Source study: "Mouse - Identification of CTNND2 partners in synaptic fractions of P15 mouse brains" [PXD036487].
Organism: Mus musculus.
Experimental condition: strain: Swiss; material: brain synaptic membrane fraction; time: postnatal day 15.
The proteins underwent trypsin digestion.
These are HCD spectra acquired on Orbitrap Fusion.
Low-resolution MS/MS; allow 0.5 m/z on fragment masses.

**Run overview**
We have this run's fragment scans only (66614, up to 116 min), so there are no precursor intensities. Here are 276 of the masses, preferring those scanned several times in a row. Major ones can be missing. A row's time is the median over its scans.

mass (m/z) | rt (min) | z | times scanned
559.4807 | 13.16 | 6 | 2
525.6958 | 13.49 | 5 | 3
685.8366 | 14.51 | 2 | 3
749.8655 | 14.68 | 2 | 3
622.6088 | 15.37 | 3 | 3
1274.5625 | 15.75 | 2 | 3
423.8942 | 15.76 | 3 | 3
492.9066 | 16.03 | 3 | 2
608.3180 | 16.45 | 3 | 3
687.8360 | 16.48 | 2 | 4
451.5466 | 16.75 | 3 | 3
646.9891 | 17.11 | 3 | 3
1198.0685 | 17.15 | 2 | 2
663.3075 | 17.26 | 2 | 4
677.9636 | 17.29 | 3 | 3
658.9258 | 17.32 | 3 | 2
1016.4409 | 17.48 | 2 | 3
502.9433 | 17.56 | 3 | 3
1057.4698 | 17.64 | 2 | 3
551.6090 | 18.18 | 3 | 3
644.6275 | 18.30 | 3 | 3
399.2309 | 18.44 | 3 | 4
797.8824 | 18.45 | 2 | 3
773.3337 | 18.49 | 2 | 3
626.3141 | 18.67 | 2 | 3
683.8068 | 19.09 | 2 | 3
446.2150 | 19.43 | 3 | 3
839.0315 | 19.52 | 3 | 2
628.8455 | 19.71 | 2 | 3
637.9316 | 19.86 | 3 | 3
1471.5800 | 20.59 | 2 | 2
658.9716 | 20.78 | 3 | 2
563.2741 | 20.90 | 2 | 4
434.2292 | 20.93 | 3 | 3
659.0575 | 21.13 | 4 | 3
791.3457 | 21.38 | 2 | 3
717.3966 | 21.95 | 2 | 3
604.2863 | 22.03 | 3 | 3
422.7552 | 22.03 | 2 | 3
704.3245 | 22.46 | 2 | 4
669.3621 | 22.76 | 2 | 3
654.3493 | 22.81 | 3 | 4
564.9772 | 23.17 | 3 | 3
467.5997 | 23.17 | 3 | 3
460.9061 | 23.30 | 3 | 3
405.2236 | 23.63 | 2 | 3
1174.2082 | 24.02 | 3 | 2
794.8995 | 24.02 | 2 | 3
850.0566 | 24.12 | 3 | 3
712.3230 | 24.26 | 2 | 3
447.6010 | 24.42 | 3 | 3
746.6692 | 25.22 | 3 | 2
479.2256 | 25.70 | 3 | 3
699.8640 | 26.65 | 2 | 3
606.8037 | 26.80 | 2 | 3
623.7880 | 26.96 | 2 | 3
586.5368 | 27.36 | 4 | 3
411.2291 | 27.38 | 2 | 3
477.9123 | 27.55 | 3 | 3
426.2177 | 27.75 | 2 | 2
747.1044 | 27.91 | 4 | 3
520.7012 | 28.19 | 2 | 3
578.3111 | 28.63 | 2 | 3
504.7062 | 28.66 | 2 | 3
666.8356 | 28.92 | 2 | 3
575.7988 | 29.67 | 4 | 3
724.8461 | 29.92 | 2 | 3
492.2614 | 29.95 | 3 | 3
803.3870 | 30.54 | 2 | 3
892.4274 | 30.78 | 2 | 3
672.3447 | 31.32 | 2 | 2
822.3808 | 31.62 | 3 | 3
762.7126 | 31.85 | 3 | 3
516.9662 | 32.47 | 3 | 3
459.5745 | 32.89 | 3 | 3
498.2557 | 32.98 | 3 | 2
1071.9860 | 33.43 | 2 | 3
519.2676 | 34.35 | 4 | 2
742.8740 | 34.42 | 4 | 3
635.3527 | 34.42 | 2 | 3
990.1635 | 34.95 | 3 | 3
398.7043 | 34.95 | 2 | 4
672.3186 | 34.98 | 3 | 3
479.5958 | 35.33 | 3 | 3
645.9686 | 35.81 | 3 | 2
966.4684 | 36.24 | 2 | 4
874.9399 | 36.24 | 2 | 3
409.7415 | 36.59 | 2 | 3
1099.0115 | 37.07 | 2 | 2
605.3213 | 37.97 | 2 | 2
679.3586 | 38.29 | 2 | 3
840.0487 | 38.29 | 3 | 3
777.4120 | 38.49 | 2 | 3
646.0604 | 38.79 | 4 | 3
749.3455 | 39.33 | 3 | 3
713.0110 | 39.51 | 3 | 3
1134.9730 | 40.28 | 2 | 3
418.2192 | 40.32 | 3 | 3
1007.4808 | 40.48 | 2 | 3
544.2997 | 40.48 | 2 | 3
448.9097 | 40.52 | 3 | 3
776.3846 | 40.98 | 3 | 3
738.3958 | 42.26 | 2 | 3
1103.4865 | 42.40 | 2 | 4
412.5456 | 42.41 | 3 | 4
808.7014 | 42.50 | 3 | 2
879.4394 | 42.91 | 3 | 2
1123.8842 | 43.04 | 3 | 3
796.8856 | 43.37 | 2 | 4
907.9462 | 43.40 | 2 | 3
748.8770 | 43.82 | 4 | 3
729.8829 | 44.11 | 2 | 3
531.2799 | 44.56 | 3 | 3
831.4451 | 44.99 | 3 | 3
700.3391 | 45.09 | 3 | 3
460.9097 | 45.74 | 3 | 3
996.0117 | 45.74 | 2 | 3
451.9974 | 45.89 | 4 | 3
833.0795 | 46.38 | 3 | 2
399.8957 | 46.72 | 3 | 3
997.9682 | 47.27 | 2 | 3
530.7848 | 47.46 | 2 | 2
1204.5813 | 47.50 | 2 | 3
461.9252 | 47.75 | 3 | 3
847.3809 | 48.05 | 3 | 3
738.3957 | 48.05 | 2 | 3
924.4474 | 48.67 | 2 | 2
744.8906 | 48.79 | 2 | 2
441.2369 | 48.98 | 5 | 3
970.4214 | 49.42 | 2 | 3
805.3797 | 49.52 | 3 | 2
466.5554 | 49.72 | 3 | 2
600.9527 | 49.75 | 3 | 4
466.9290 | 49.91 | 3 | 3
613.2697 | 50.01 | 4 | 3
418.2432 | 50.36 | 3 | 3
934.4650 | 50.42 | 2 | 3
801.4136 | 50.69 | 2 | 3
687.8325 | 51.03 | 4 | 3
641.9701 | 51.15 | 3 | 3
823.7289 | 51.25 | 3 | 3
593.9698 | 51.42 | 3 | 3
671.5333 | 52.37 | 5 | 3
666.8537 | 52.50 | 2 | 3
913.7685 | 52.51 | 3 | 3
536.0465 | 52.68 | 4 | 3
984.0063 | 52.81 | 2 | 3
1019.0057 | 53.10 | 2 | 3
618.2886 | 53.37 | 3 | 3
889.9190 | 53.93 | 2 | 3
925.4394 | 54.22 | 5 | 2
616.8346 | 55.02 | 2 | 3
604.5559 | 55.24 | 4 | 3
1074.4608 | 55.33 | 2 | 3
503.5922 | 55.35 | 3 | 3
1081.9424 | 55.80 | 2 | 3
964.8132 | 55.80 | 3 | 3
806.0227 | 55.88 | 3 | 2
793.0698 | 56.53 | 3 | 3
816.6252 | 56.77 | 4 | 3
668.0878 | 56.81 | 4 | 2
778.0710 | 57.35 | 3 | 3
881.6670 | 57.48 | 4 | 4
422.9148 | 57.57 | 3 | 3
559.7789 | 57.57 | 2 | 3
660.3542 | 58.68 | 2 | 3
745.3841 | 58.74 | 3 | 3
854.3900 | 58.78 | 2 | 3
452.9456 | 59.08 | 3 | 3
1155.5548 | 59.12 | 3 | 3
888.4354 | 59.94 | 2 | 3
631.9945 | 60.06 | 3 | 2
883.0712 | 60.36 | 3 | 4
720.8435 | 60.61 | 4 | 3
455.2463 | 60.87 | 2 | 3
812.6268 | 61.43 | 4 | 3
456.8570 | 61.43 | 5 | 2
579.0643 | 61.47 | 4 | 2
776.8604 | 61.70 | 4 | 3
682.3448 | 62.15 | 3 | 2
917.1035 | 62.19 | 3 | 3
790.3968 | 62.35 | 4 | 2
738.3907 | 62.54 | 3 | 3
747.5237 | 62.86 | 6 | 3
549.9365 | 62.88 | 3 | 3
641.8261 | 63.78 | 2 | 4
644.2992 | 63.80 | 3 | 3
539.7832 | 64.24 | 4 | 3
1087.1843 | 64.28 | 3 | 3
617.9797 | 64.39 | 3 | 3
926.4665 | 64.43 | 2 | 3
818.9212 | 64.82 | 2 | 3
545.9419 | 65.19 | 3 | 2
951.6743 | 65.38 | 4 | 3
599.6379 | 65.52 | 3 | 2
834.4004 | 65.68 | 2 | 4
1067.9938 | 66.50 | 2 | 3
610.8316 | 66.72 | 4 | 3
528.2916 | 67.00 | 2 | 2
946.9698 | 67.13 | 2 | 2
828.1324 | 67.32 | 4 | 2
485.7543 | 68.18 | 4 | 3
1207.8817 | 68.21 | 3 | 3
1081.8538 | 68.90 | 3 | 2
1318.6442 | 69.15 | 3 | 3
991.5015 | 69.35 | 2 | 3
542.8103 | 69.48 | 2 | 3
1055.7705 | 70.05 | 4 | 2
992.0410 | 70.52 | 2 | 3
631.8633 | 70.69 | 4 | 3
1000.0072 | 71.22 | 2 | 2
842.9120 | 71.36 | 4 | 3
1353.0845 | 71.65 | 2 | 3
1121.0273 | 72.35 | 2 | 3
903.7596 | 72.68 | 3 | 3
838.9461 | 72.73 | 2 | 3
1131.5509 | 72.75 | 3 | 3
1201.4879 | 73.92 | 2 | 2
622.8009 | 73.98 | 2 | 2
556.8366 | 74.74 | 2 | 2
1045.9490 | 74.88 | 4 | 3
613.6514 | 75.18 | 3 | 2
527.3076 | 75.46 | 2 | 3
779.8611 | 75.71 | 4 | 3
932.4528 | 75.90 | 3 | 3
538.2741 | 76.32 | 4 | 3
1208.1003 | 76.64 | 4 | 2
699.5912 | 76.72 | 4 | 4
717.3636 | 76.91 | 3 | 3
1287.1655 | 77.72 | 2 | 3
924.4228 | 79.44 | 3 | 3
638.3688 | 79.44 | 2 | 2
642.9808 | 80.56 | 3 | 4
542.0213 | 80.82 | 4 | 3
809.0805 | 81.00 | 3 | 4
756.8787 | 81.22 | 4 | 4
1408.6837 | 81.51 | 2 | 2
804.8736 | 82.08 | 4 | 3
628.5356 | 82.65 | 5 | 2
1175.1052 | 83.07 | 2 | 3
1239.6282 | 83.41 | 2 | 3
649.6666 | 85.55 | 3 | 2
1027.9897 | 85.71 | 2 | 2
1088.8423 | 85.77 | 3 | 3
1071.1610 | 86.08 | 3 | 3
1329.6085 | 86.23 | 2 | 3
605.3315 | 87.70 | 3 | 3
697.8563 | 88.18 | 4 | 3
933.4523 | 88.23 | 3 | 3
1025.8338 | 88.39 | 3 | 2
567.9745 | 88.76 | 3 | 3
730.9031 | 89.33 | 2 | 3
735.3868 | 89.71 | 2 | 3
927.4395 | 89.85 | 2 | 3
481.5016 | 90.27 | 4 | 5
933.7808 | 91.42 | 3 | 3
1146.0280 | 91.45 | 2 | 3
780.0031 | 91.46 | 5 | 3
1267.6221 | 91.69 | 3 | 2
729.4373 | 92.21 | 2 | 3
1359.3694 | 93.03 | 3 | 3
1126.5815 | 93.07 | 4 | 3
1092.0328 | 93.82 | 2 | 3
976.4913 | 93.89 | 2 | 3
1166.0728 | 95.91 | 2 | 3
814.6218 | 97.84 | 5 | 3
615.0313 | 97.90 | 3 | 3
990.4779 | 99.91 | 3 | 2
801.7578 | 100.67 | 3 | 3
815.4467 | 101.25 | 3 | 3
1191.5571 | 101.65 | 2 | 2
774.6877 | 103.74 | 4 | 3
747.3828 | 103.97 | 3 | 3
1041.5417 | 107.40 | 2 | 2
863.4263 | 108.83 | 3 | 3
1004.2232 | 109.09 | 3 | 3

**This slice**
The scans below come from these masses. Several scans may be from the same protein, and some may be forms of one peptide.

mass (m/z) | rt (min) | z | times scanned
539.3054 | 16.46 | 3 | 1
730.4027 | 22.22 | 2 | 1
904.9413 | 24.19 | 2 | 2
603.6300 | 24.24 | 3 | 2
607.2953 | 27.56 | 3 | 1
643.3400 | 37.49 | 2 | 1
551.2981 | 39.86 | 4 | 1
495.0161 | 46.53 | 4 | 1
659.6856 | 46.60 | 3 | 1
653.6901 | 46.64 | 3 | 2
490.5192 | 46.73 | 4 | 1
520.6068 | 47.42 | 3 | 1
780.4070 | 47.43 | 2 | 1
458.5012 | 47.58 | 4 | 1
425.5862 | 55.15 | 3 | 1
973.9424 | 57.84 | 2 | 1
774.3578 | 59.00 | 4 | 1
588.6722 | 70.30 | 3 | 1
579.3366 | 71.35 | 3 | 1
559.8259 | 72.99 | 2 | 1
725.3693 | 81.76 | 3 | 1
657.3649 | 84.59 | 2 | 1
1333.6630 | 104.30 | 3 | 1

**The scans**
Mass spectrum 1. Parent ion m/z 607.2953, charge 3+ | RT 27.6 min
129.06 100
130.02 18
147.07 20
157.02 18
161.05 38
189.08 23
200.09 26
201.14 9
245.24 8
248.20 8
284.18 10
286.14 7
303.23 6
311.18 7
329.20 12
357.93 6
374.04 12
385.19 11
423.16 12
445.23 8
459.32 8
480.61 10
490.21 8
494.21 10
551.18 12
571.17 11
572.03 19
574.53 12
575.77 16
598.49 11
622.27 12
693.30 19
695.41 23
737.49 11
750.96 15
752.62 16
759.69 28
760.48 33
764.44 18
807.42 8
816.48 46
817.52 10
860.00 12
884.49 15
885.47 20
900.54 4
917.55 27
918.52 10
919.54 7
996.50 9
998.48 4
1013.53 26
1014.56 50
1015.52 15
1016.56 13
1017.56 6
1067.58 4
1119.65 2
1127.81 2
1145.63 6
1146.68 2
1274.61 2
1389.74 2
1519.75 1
Plausible peptides:
1. TSLEDEEVFEQKHTK	99%
Explained peaks:
129.06 y1-H2O
147.07 y1
161.05 a2
189.08 b2
248.20 y2
284.18 b3-H2O
385.19 y3
459.32 y7²⁺
695.41 y11²⁺
750.96 y12-H2O²⁺
759.69 y12²⁺
807.42 y13-H2O²⁺
816.48 y13²⁺
860.00 y14²⁺
885.47 b8-H2O
900.54 y7-NH3
917.55 y7
918.52 y7 13C
998.48 y8-H2O
1145.63 y9
1146.68 y9 13C
1274.61 y10
1389.74 y11

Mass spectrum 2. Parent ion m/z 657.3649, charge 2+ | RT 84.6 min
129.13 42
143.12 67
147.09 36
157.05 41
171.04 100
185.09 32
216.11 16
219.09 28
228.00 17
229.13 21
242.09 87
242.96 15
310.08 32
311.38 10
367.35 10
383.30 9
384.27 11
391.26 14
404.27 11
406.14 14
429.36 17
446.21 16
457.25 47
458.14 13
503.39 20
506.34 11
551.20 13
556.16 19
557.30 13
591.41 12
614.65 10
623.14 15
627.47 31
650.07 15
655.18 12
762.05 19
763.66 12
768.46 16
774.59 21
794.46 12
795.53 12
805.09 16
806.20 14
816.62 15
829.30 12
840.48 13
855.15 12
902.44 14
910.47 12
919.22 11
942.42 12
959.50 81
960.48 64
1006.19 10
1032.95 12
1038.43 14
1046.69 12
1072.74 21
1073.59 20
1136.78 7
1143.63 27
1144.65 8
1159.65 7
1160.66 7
Plausible peptides:
1. GLALGQFAVFYK	99%
Explained peaks:
129.13 y1-H2O
143.12 a2
147.09 y1
171.04 b2
242.09 b3
310.08 y2
384.27 a5
457.25 y3
458.14 y3 13C
556.16 y4
627.47 y5
774.59 y6
840.48 b9-NH3
902.44 y7
942.42 y8-NH3
959.50 y8
1072.74 y9
1143.63 y10
1144.65 y10 13C

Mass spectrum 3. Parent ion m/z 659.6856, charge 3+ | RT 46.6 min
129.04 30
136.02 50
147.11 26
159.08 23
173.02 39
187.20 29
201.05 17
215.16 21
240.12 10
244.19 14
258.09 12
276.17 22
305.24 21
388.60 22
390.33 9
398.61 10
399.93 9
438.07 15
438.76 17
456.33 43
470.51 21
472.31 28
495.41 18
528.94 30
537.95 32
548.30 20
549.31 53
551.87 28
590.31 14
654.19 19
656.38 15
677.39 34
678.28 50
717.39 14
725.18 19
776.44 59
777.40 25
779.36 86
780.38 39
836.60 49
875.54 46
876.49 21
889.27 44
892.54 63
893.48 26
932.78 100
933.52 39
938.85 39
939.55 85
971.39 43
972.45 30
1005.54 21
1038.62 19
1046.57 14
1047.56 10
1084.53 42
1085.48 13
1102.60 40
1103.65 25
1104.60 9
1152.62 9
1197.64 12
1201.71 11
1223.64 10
Plausible peptides:
1. ISGLREPWYVVEKDGTK	99%
Explained peaks:
136.02 Imm-Y
147.11 y1
159.08 Imm-W
173.02 a2
201.05 b2
240.12 b3-H2O
258.09 b3
305.24 y3
470.51 b8²⁺
548.30 y5
551.87 b9²⁺
656.38 b6
677.39 y6
776.44 y7
777.40 y7 13C
779.36 b13²⁺
875.54 y8
876.49 y8 13C
889.27 y15²⁺
932.78 y16²⁺
939.55 b8
1038.62 y9
1102.60 b9
1103.65 b9 13C
1201.71 b10

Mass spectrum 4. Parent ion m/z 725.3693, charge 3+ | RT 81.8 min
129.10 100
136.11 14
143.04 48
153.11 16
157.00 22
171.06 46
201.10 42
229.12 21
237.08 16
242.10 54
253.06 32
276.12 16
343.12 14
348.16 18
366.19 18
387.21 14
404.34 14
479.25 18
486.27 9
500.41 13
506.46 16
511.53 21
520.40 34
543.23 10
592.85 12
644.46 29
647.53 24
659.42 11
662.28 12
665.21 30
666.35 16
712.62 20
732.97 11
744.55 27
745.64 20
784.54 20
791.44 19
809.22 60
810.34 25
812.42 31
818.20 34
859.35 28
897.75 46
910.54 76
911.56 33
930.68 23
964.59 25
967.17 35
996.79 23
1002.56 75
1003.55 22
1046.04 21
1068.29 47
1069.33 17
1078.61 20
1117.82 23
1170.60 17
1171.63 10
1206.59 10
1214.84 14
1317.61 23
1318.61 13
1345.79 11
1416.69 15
Relative to scan 2, the neutral mass is about 860.37 Da heavier. Recurring here: that scan's b2 and b3. Moved by the same mass: scan 2's y2 to 1170.60 (y11 here), y3 to 1317.61 (y12 here), y4 to 1416.69 (y13 here).
Plausible peptides:
1. GLALGQFAVFYKGEECLGSGK	90%
Explained peaks:
129.10 y1-H2O
136.11 Imm-Y
143.04 a2
153.11 b2-H2O
171.06 b2
242.10 b3
348.16 y4
659.42 y12²⁺ or a7
744.55 y14²⁺
818.20 y15²⁺
910.54 y17²⁺
967.17 y18²⁺
1002.56 y19²⁺
1170.60 y11
1171.63 y11 13C
1317.61 y12
1318.61 y12 13C
1416.69 y13

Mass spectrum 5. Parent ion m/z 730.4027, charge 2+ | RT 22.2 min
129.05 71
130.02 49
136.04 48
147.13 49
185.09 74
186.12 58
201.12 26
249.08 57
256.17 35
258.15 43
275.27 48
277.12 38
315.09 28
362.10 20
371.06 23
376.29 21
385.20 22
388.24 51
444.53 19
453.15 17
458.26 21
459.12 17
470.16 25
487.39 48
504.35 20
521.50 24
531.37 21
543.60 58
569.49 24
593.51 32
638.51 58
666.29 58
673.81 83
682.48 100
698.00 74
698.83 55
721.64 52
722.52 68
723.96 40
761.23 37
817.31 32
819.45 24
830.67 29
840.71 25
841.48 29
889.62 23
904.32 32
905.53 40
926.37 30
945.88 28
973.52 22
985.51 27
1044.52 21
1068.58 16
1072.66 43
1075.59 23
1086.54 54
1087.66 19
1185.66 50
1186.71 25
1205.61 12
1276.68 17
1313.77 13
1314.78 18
Plausible peptides:
1. IAAENSLHHVLQK	99%
Explained peaks:
129.05 y1-H2O
147.13 y1
185.09 b2
256.17 b3
275.27 y2
385.20 b4
388.24 y3
487.39 y4
593.51 b11²⁺
638.51 y11²⁺
673.81 y12²⁺
721.64 prec-H2O²⁺
819.45 b8-NH3
973.52 b9
1072.66 b10
1075.59 y9
1185.66 b11
1186.71 b11 13C
1313.77 b12

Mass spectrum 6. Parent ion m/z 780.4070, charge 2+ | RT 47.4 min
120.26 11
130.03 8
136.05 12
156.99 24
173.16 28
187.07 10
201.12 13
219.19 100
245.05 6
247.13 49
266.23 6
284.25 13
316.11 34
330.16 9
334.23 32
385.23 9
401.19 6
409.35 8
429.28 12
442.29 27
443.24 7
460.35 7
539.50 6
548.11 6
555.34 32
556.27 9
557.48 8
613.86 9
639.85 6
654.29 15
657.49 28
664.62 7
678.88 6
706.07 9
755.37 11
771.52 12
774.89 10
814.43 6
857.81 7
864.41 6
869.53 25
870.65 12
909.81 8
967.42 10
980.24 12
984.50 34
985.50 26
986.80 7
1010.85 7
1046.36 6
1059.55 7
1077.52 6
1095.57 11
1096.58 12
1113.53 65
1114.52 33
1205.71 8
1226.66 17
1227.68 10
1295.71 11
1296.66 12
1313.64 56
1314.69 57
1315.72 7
Plausible peptides:
1. FVSIEDNTVLGTHK	99%
Explained peaks:
130.03 y1-NH3
219.19 a2
247.13 b2
266.23 y2-H2O
284.25 y2
316.11 b3-H2O
334.23 b3
385.23 y3
429.28 b4-H2O
442.29 y4
443.24 y4 13C
555.34 y5
556.27 y5 13C
613.86 y11²⁺
654.29 y6
657.49 y12²⁺
755.37 y7
771.52 prec-H2O²⁺
869.53 y8
870.65 y8 13C
967.42 y9-NH3
984.50 y9
985.50 y9 13C
1095.57 y10-H2O
1096.58 y10-NH3
1113.53 y10
1114.52 y10 13C
1226.66 y11
1227.68 y11 13C
1295.71 y12-H2O
1296.66 y12-NH3
1313.64 y12
1314.69 y12 13C

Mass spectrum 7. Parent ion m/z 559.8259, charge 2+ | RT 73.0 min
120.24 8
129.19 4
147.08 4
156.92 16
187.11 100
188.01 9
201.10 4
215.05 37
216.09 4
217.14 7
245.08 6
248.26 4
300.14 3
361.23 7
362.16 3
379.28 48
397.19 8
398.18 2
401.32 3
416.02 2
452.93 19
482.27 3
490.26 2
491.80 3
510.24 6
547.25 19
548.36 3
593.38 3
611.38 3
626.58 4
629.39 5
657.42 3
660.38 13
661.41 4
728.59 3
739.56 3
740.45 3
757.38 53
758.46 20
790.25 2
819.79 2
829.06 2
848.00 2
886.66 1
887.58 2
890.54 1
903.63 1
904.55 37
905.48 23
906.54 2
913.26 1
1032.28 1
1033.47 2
Plausible peptides:
1. TIFPLGELTK	99%
Explained peaks:
147.08 y1
187.11 a2
215.05 b2
248.26 y2
361.23 y3
362.16 b3
379.28 y7²⁺
452.93 y8²⁺
490.26 y4
547.25 y5
548.36 y5 13C
611.38 b6-H2O
629.39 b6
660.38 y6
661.41 y6 13C
739.56 y7-H2O
757.38 y7
904.55 y8
905.48 y8 13C

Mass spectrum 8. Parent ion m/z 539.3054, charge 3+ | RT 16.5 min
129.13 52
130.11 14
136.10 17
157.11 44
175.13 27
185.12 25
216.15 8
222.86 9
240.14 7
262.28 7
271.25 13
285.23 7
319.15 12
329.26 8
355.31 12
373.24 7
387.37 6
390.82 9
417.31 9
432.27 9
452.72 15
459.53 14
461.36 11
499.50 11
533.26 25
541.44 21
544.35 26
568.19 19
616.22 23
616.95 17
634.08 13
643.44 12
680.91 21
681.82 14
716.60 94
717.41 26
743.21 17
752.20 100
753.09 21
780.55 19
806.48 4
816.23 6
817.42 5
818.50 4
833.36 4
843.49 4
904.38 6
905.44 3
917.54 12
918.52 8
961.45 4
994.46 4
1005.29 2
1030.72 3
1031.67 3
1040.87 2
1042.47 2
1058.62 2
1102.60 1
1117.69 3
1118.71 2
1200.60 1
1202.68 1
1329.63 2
Compared with scan 5, this peptide measures about 156.10 Da heavier. Shared peaks include scan 5's b2. Shifted by that mass, divided by the ion's charge: scan 5's y3 to 544.35 (y4 here), y4 to 643.44 (y5 here), y11²⁺ to 716.60 (y12²⁺ here), y12²⁺ to 752.20 (y13²⁺ here).
Plausible peptides:
1. IAAENSLHHVLQKR	99%
Explained peaks:
157.11 a2 or y1-H2O
175.13 y1
185.12 b2
216.15 y3²⁺
285.23 y2-H2O
373.24 y9³⁺
390.82 y6²⁺
459.53 y7²⁺
533.26 prec-H2O³⁺
544.35 y4
568.19 b6-H2O
616.22 y10²⁺
643.44 y5
680.91 y11²⁺
716.60 y12²⁺
752.20 y13²⁺
780.55 y6
917.54 y7
918.52 y7 13C
1030.72 y8
1117.69 y9
1118.71 y9 13C

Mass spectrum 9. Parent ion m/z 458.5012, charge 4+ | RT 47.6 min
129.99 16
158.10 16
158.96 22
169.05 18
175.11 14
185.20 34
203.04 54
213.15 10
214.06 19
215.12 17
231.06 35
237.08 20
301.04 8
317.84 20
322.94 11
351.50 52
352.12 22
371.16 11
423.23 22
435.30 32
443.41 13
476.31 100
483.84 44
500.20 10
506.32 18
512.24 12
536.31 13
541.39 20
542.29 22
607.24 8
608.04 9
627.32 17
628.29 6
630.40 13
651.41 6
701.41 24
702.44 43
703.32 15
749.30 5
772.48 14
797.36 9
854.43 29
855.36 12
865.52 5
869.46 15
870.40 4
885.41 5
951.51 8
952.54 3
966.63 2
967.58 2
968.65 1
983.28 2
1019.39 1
Plausible peptides:
1. VHWIAEEPPAALVRDK	99%
Explained peaks:
129.99 y1-NH3
158.96 Imm-W
237.08 b2
322.94 y9³⁺
351.50 y6²⁺
423.23 b3
435.30 y8²⁺
483.84 y9²⁺
500.20 y4-NH3
536.31 b4
607.24 b5
630.40 y5
701.41 y6
772.48 y7
865.52 b7
869.46 y8
870.40 y8 13C
966.63 y9

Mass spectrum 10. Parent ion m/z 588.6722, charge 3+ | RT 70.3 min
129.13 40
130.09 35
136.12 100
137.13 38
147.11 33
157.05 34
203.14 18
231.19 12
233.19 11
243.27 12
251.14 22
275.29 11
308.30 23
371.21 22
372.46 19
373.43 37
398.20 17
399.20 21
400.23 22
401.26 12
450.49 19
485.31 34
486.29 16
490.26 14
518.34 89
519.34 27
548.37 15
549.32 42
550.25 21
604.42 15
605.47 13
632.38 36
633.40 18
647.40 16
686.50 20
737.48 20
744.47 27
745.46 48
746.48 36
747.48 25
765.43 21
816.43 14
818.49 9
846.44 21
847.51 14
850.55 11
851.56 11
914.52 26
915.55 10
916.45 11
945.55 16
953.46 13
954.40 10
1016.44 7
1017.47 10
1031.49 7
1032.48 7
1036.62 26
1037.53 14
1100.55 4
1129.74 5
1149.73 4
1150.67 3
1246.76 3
Plausible peptides:
1. RTIFPLGELTKDFVK	99%
Explained peaks:
129.13 a1 or y1-H2O
147.11 y1
308.30 b5²⁺
371.21 b3
490.26 y8²⁺ or y4-H2O
518.34 b4
519.34 b4 13C
686.50 b12²⁺
737.48 y6
850.55 y7
914.52 b8
915.55 b8 13C
1036.62 y9
1037.53 y9 13C
1149.73 y10
1150.67 y10 13C
1246.76 y11

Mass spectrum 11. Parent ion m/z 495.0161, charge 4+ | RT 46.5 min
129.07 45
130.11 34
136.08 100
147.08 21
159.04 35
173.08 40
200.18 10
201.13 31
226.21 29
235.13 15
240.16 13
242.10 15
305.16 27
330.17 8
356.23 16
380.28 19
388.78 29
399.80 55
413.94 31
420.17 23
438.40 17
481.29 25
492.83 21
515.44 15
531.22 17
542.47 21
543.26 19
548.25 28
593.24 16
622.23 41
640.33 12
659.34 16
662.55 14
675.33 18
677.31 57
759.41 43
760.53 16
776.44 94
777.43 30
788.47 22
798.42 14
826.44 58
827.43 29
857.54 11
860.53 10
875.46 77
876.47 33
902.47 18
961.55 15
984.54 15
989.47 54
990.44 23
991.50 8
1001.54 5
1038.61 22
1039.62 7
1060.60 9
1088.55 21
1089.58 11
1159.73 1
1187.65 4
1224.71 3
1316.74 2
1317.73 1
Same neutral mass as scan 3, in a different charge state and at about the same time. Shared peaks include that scan's b2, y1, y3, y5, y6, y7, y8 and y9.
Plausible peptides:
1. ISGLREPWYVVEKDGTK	99%
Explained peaks:
129.07 y1-H2O
136.08 Imm-Y
147.08 y1
159.04 Imm-W
173.08 a2
201.13 b2
240.16 b3-H2O
305.16 y3
330.17 y6-H2O²⁺
388.78 y7²⁺
420.17 y4
438.40 y8²⁺
531.22 y5-NH3
548.25 y5
593.24 y15³⁺ or b10-NH3²⁺
622.23 y16³⁺
659.34 y6-H2O
677.31 y6
759.41 y7-NH3
760.53 y7-NH3 13C
776.44 y7
777.43 y7 13C
860.53 y14²⁺
875.46 y8
876.47 y8 13C
1038.61 y9
1039.62 y9 13C
1224.71 y10

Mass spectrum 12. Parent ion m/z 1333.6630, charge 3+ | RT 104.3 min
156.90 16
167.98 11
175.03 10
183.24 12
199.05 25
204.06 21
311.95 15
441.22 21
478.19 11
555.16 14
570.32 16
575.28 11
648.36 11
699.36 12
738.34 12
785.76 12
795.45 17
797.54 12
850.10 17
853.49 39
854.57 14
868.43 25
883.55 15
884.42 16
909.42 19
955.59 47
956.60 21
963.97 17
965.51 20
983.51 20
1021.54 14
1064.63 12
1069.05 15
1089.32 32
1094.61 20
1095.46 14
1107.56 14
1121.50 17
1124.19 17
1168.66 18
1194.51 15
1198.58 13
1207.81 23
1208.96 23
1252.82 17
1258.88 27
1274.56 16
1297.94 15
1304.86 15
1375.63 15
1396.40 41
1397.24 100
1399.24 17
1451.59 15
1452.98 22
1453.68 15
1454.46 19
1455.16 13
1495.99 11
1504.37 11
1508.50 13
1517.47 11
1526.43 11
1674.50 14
Plausible peptides:
1. IIPTLEEGLQLPSPTATSQLPLESDAVECLN[+0.9840]YQHYK	80%
2. other	20%
Explained peaks:
575.28 y4
738.34 y5
853.49 y6 or b8
955.59 y16²⁺
1094.61 b10
1095.46 b10 13C
1198.58 y9
1207.81 b11
1258.88 b24²⁺
1304.86 b12 or y23²⁺
1396.40 y25²⁺
1453.68 y26²⁺
1508.50 b29-H2O²⁺ or y27-H2O²⁺
1517.47 y27²⁺ or b29²⁺

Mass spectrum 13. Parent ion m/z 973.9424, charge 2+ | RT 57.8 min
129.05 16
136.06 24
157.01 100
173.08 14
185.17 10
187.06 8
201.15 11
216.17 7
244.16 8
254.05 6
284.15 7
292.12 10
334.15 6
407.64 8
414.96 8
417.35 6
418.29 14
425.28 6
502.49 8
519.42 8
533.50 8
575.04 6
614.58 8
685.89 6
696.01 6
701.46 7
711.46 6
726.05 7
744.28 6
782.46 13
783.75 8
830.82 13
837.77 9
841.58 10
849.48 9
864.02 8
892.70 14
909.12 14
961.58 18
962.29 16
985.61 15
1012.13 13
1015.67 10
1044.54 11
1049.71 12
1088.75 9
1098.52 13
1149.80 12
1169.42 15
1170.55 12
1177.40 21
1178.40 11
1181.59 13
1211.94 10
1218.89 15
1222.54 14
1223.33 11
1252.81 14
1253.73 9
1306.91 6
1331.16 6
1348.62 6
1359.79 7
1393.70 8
Plausible peptides: no peptide assigned

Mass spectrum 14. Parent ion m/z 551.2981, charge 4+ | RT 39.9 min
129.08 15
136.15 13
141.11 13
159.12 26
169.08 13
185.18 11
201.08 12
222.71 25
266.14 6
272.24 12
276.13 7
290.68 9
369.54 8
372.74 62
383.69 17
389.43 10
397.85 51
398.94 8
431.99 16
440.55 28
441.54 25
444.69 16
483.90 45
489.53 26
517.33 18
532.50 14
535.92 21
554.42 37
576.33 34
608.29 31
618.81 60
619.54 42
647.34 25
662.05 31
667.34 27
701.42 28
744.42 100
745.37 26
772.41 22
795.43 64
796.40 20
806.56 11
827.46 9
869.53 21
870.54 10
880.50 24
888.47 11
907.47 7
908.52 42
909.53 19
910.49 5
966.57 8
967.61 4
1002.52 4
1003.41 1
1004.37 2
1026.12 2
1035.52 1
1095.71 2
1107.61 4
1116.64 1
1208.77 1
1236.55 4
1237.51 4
Relative to scan 9, this peptide measures about 371.19 Da heavier. Recurring here: scan 9's y6, y7, y8, y9 and y9²⁺. Shifted by that mass: that scan's b2 to 608.29 (b5 here), b4 to 907.47 (b7 here), b7 to 1236.55 (b10 here).
Plausible peptides:
1. TNRVHWIAEEPPAALVRDK	99%
Explained peaks:
129.08 y1-H2O
159.12 Imm-W
397.85 b6²⁺
483.90 y9²⁺
517.33 y4
532.50 y14³⁺
554.42 b9²⁺
608.29 b5
618.81 b10²⁺
667.34 b11²⁺
701.42 y6
772.41 y7
869.53 y8
870.54 y8 13C
907.47 b7
966.57 y9
967.61 y9 13C
1095.71 y10
1107.61 b9
1236.55 b10
1237.51 b10 13C

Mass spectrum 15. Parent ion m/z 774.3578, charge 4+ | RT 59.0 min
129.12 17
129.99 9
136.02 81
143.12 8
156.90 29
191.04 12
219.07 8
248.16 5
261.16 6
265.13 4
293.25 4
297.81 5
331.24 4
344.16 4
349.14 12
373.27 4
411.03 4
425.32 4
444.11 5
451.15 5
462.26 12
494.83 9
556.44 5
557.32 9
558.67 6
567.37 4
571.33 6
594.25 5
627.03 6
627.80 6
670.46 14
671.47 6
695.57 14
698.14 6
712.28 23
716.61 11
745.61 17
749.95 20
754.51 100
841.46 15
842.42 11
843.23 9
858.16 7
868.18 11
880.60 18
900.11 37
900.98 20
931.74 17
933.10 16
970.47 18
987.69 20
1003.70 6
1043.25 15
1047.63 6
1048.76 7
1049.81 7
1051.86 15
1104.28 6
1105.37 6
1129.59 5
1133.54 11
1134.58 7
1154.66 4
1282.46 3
Plausible peptides:
1. KEDALLYQSKDYNDDYYEESYLTTK	99%
Explained peaks:
129.12 y1-H2O
136.02 Imm-Y
248.16 y2
331.24 y3-H2O
349.14 y3
373.27 b3
444.11 b4
462.26 y4
557.32 b5
567.37 y9²⁺
670.46 b6
671.47 b6 13C
712.28 y6
841.46 y7
900.11 b15²⁺
970.47 y8
1133.54 y9
1134.58 y9 13C

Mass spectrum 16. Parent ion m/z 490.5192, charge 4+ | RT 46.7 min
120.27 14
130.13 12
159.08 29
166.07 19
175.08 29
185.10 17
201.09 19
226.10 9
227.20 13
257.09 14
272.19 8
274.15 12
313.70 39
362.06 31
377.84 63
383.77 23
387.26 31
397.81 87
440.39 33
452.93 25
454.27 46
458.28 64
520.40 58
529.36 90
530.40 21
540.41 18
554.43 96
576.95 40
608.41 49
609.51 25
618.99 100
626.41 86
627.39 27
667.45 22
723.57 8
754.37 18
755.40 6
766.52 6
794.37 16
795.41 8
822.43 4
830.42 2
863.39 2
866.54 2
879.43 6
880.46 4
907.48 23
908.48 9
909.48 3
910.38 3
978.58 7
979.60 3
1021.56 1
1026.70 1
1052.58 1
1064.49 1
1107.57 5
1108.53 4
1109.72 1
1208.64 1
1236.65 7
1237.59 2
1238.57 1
Compared with scan 14, the neutral mass is about 243.12 Da lighter. Recurring here: that scan's b6²⁺, b7, b9, b9²⁺, b10 and b10²⁺. Moved by the same mass: that scan's y4 to 274.15 (y2 here), y6 to 458.28 (y4 here), y7 to 529.36 (y5 here), y8 to 626.41 (y6 here), y9 to 723.57 (y7 here).
Plausible peptides:
1. TNRVHWIAEEPPAALVR	99%
Explained peaks:
159.08 Imm-W
175.08 y1
257.09 y2-NH3
274.15 y2
313.70 y6²⁺
387.26 y3
397.81 b6²⁺
454.27 b7²⁺ or b4-NH3
458.28 y4
529.36 y5
530.40 y5 13C
554.43 b9²⁺
608.41 b5 or y6-H2O
618.99 b10²⁺
626.41 y6
627.39 y6 13C
667.45 b11²⁺ or y12-H2O²⁺
723.57 y7
794.37 b6
795.41 b6 13C
863.39 y15-H2O²⁺
879.43 a7
907.48 b7
908.48 b7 13C
978.58 b8
979.60 b8 13C
1052.58 y10
1107.57 b9
1108.53 b9 13C
1236.65 b10
1237.59 b10 13C

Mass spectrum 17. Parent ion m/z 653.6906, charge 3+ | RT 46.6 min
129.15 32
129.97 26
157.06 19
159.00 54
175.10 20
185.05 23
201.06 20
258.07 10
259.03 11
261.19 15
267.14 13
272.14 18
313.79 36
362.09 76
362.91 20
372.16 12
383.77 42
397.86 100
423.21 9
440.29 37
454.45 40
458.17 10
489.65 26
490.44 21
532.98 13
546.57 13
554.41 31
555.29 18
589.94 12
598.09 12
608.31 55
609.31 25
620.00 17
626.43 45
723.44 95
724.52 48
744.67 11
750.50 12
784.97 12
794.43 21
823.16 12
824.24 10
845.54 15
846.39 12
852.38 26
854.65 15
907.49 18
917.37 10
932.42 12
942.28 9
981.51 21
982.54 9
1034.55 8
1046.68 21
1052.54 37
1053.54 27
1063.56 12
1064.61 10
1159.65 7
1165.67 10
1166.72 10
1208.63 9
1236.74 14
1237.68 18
The same neutral mass as scan 16, at another charge and at about the same time. Shared peaks include that scan's b9²⁺, b10, y1, y4, y6, y6²⁺, y7 and y10.
Plausible peptides:
1. TNRVHWIAEEPPAALVR	99%
Explained peaks:
157.06 y1-H2O
159.00 Imm-W
175.10 y1
313.79 y6²⁺
372.16 b3
397.86 b6²⁺
440.29 y4-H2O
454.45 b7²⁺
458.17 y4
489.65 b8²⁺
554.41 b9²⁺
608.31 b5
620.00 y16³⁺
626.43 y6
723.44 y7
724.52 y7 13C
794.43 b6 or y14²⁺
852.38 y8
907.49 b7
981.51 y9
982.54 y9 13C
1034.55 y10-H2O
1052.54 y10
1053.54 y10 13C
1165.67 y11
1236.74 b10

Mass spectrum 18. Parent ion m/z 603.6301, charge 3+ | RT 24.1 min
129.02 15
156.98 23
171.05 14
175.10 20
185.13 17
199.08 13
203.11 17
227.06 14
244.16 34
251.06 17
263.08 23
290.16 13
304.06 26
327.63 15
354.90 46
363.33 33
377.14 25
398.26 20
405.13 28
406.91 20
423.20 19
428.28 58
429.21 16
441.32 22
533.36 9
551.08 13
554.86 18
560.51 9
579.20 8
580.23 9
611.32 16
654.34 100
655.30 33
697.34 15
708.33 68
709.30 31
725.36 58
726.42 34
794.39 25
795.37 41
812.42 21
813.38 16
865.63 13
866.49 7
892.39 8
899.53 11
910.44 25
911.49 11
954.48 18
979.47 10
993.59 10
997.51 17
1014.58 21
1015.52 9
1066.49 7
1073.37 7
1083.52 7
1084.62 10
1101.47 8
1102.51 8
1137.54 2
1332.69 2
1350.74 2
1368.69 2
Plausible peptides:
1. TRVAPEASSDSPGLHPTS	98%
Explained peaks:
263.08 b5²⁺
304.06 y3
327.63 b6²⁺
354.90 y7²⁺
363.33 b7²⁺
398.26 y8²⁺
406.91 b8²⁺
423.20 y4-H2O
428.28 b4
429.21 b4 13C
441.32 y4 or b9-H2O²⁺
551.08 b11²⁺
611.32 y6
654.34 b6
655.30 b6 13C
708.33 y7
709.30 y7 13C
725.36 b7
726.42 b7 13C
794.39 b8-H2O
795.37 y8
812.42 b8
892.39 y9-H2O
899.53 b9
910.44 y9
911.49 y9 13C
979.47 y10-H2O
997.51 y10
1014.58 b10
1015.52 b10 13C
1066.49 y11-H2O
1083.52 b11-H2O
1084.62 y11
1101.47 b11
1137.54 y12-H2O
1350.74 b14-H2O
1368.69 b14

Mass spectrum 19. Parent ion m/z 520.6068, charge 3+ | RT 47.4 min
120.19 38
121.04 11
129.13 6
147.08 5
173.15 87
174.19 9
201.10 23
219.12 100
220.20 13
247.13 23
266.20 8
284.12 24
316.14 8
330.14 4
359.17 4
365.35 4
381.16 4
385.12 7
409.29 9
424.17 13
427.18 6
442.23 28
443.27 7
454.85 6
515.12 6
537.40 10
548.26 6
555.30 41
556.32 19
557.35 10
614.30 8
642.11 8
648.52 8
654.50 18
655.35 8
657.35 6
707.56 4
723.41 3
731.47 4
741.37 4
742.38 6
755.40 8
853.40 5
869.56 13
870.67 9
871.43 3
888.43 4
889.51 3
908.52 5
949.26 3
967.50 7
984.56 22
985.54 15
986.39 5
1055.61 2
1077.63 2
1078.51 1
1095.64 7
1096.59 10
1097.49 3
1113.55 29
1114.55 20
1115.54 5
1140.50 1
The same neutral mass as scan 6, at another charge and at about the same time. Recurring here: that scan's y5, y6, y7, y8, y9, y10, y11²⁺ and y12²⁺.
Plausible peptides:
1. FVSIEDNTVLGTHK	99%
Explained peaks:
120.19 Imm-F
129.13 y1-H2O
147.08 y1
219.12 a2
247.13 b2
266.20 y2-H2O
284.12 y2
316.14 b3-H2O
385.12 y3
424.17 y4-H2O
442.23 y4
443.27 y4 13C
537.40 y5-H2O
555.30 y5
556.32 y5 13C
614.30 y11²⁺
654.50 y6
655.35 y6 13C
657.35 y12²⁺
755.40 y7
869.56 y8
870.67 y8 13C
888.43 b8-H2O
889.51 b8-H2O 13C
967.50 y9-NH3
984.56 y9
985.54 y9 13C
1113.55 y10
1114.55 y10 13C

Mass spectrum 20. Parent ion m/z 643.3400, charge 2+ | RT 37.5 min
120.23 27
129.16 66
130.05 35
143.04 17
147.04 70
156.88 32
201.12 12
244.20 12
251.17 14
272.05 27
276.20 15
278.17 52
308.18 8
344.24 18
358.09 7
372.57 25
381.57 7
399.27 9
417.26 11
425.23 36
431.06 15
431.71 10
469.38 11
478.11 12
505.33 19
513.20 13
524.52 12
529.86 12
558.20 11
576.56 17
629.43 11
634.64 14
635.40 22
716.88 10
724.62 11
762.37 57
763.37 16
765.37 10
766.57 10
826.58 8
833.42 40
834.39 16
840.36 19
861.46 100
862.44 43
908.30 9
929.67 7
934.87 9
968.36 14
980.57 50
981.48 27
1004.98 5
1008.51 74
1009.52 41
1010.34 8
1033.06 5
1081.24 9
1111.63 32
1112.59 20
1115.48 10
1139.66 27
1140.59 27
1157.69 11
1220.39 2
Plausible peptides:
1. RGYQVTGVFMK	99%
Explained peaks:
120.23 Imm-F
129.16 a1
147.04 y1
278.17 y2
381.57 b7²⁺
425.23 y3
505.33 b4
762.37 b7
763.37 b7 13C
861.46 b8
862.44 b8 13C
1008.51 b9
1009.52 b9 13C
1139.66 b10

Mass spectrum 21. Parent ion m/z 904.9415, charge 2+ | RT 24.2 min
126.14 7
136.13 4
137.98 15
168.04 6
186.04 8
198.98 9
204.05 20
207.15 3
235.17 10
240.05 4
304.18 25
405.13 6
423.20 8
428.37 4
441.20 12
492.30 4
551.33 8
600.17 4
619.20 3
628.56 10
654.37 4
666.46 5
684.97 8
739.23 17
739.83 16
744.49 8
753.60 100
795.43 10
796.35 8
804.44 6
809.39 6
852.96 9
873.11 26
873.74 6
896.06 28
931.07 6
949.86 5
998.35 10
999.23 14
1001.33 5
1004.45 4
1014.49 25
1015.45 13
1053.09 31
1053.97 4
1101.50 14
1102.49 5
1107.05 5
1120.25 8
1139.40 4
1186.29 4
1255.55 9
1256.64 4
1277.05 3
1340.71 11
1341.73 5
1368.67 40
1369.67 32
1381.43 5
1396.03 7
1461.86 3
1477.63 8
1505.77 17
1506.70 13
Same neutral mass as scan 18, at another charge and at about the same time. Recurring here: scan 18's b4, b6, b10, b11, b11²⁺, b14 and y3.
Plausible peptides:
1. TRVAPEASSDSPGLHPTS	99%
Explained peaks:
207.15 y2
240.05 b2-H2O
304.18 y3
423.20 y4-H2O
428.37 b4
441.20 y4
551.33 b11²⁺
628.56 b13²⁺
654.37 b6
684.97 b14²⁺
753.60 b15²⁺
795.43 y8 or b8-NH3
896.06 prec-H2O²⁺
1014.49 b10
1015.45 b10 13C
1101.50 b11
1102.49 b11 13C
1255.55 b13
1256.64 b13 13C
1340.71 a14
1368.67 b14
1369.67 b14 13C
1505.77 b15
1506.70 b15 13C

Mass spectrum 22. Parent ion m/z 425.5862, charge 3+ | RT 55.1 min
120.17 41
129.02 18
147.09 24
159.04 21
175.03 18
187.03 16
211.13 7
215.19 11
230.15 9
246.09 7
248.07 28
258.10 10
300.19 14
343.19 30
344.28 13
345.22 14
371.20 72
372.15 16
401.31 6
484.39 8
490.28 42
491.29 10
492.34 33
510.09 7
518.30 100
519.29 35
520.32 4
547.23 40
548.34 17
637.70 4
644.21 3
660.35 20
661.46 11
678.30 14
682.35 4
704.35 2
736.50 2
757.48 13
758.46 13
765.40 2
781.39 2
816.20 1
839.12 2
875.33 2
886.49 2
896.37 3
Relative to scan 7, this peptide measures about 156.10 Da heavier. Recurring here: that scan's y1, y2, y4, y5, y6 and y7. Shifted by that mass: scan 7's b2 to 371.20 (b3 here), b3 to 518.30 (b4 here).
Plausible peptides:
1. RTIFPLGELTK	99%
Explained peaks:
120.17 Imm-F
129.02 a1 or y1-H2O
147.09 y1
230.15 a2 or y2-H2O
246.09 y4²⁺
248.07 y2
258.10 b2
343.19 a3
371.20 b3
372.15 b3 13C
490.28 y4
491.29 y4 13C
518.30 b4
519.29 b4 13C
547.23 y5
548.34 y5 13C
660.35 y6
757.48 y7

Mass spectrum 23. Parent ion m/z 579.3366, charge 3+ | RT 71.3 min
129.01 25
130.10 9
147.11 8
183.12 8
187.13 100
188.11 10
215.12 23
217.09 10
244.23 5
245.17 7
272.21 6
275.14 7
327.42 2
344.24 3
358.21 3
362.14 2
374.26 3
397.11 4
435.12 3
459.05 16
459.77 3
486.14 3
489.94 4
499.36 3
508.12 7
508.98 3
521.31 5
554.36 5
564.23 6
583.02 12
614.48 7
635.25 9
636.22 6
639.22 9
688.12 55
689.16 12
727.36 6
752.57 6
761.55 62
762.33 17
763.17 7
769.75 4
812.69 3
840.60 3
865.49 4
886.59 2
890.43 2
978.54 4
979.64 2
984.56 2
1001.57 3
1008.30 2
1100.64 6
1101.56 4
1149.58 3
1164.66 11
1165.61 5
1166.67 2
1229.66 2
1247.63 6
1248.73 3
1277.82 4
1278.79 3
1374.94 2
Compared with scan 7, the neutral mass is about 617.35 Da heavier. The peaks in common include scan 7's b2, b3 and y1. Shifted by that mass, divided by the ion's charge: scan 7's y2 to 865.49 (y7 here), y3 to 978.54 (y8 here), y5 to 1164.66 (y10 here), y6 to 1277.82 (y11 here), y7²⁺ to 688.12 (y12²⁺ here).
Plausible peptides:
1. TIFPLGELTKDFVKK	99%
Explained peaks:
129.01 y1-H2O
147.11 y1
187.13 a2
215.12 b2
275.14 y2
344.24 b3-H2O
362.14 b3
374.26 y3
459.05 y12³⁺ or b4
489.94 y8²⁺
521.31 y4
583.02 y10²⁺
639.22 y11²⁺
688.12 y12²⁺
761.55 y13²⁺
865.49 y7
978.54 y8
979.64 y8 13C
1100.64 b10
1101.56 b10 13C
1164.66 y10
1165.61 y10 13C
1277.82 y11
1278.79 y11 13C

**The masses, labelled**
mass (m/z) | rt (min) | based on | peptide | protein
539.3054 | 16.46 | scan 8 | IAAENSLHHVLQKR | Trmu
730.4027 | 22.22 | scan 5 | IAAENSLHHVLQK | Trmu
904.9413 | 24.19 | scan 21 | TRVAPEASSDSPGLHPTS | Trmu
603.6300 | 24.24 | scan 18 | TRVAPEASSDSPGLHPTS | Trmu
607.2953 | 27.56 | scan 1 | TSLEDEEVFEQKHTK | Trmu
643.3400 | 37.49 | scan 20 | RGYQVTGVFMK | Trmu
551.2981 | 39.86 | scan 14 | TNRVHWIAEEPPAALVRDK | Trmu
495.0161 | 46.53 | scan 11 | ISGLREPWYVVEKDGTK | Trmu
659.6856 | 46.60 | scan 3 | ISGLREPWYVVEKDGTK | Trmu
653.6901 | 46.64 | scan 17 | TNRVHWIAEEPPAALVR | Trmu
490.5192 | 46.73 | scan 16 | TNRVHWIAEEPPAALVR | Trmu
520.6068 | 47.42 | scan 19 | FVSIEDNTVLGTHK | Trmu
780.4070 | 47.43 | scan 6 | FVSIEDNTVLGTHK | Trmu
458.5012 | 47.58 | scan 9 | VHWIAEEPPAALVRDK | Trmu
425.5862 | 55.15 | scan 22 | RTIFPLGELTK | Trmu
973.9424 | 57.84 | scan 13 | unknown | -
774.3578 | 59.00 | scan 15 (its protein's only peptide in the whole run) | KEDALLYQSKDYNDDYYEESYLTTK | Emd (rests on one peptide)
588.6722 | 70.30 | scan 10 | RTIFPLGELTKDFVK | Trmu
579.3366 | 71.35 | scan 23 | TIFPLGELTKDFVKK | Trmu
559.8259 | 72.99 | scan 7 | TIFPLGELTK | Trmu
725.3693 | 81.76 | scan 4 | GLALGQFAVFYKGEECLGSGK | Trmu
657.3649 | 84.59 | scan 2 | GLALGQFAVFYK | Trmu
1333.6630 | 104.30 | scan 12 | IIPTLEEGLQLPSPTATSQLPLESDAVECLN[+0.9840]YQHYK (uncertain) | Hnrnpk, if the peptide is right

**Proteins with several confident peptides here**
- Scans 1, 2, 3, 4, 5, 6, 7, 8, 9, 10, 11, 14, 16, 17, 18, 19, 20, 21, 22 and 23: 16 peptides of Mitochondrial tRNA-specific 2-thiouridylase 1 (Trmu, Q9DAT5). These scans cover residues 27-37, 131-145, 187-216, 244-257, 270-286, 307-325, 362-382 and 400-417 of its 417 residues.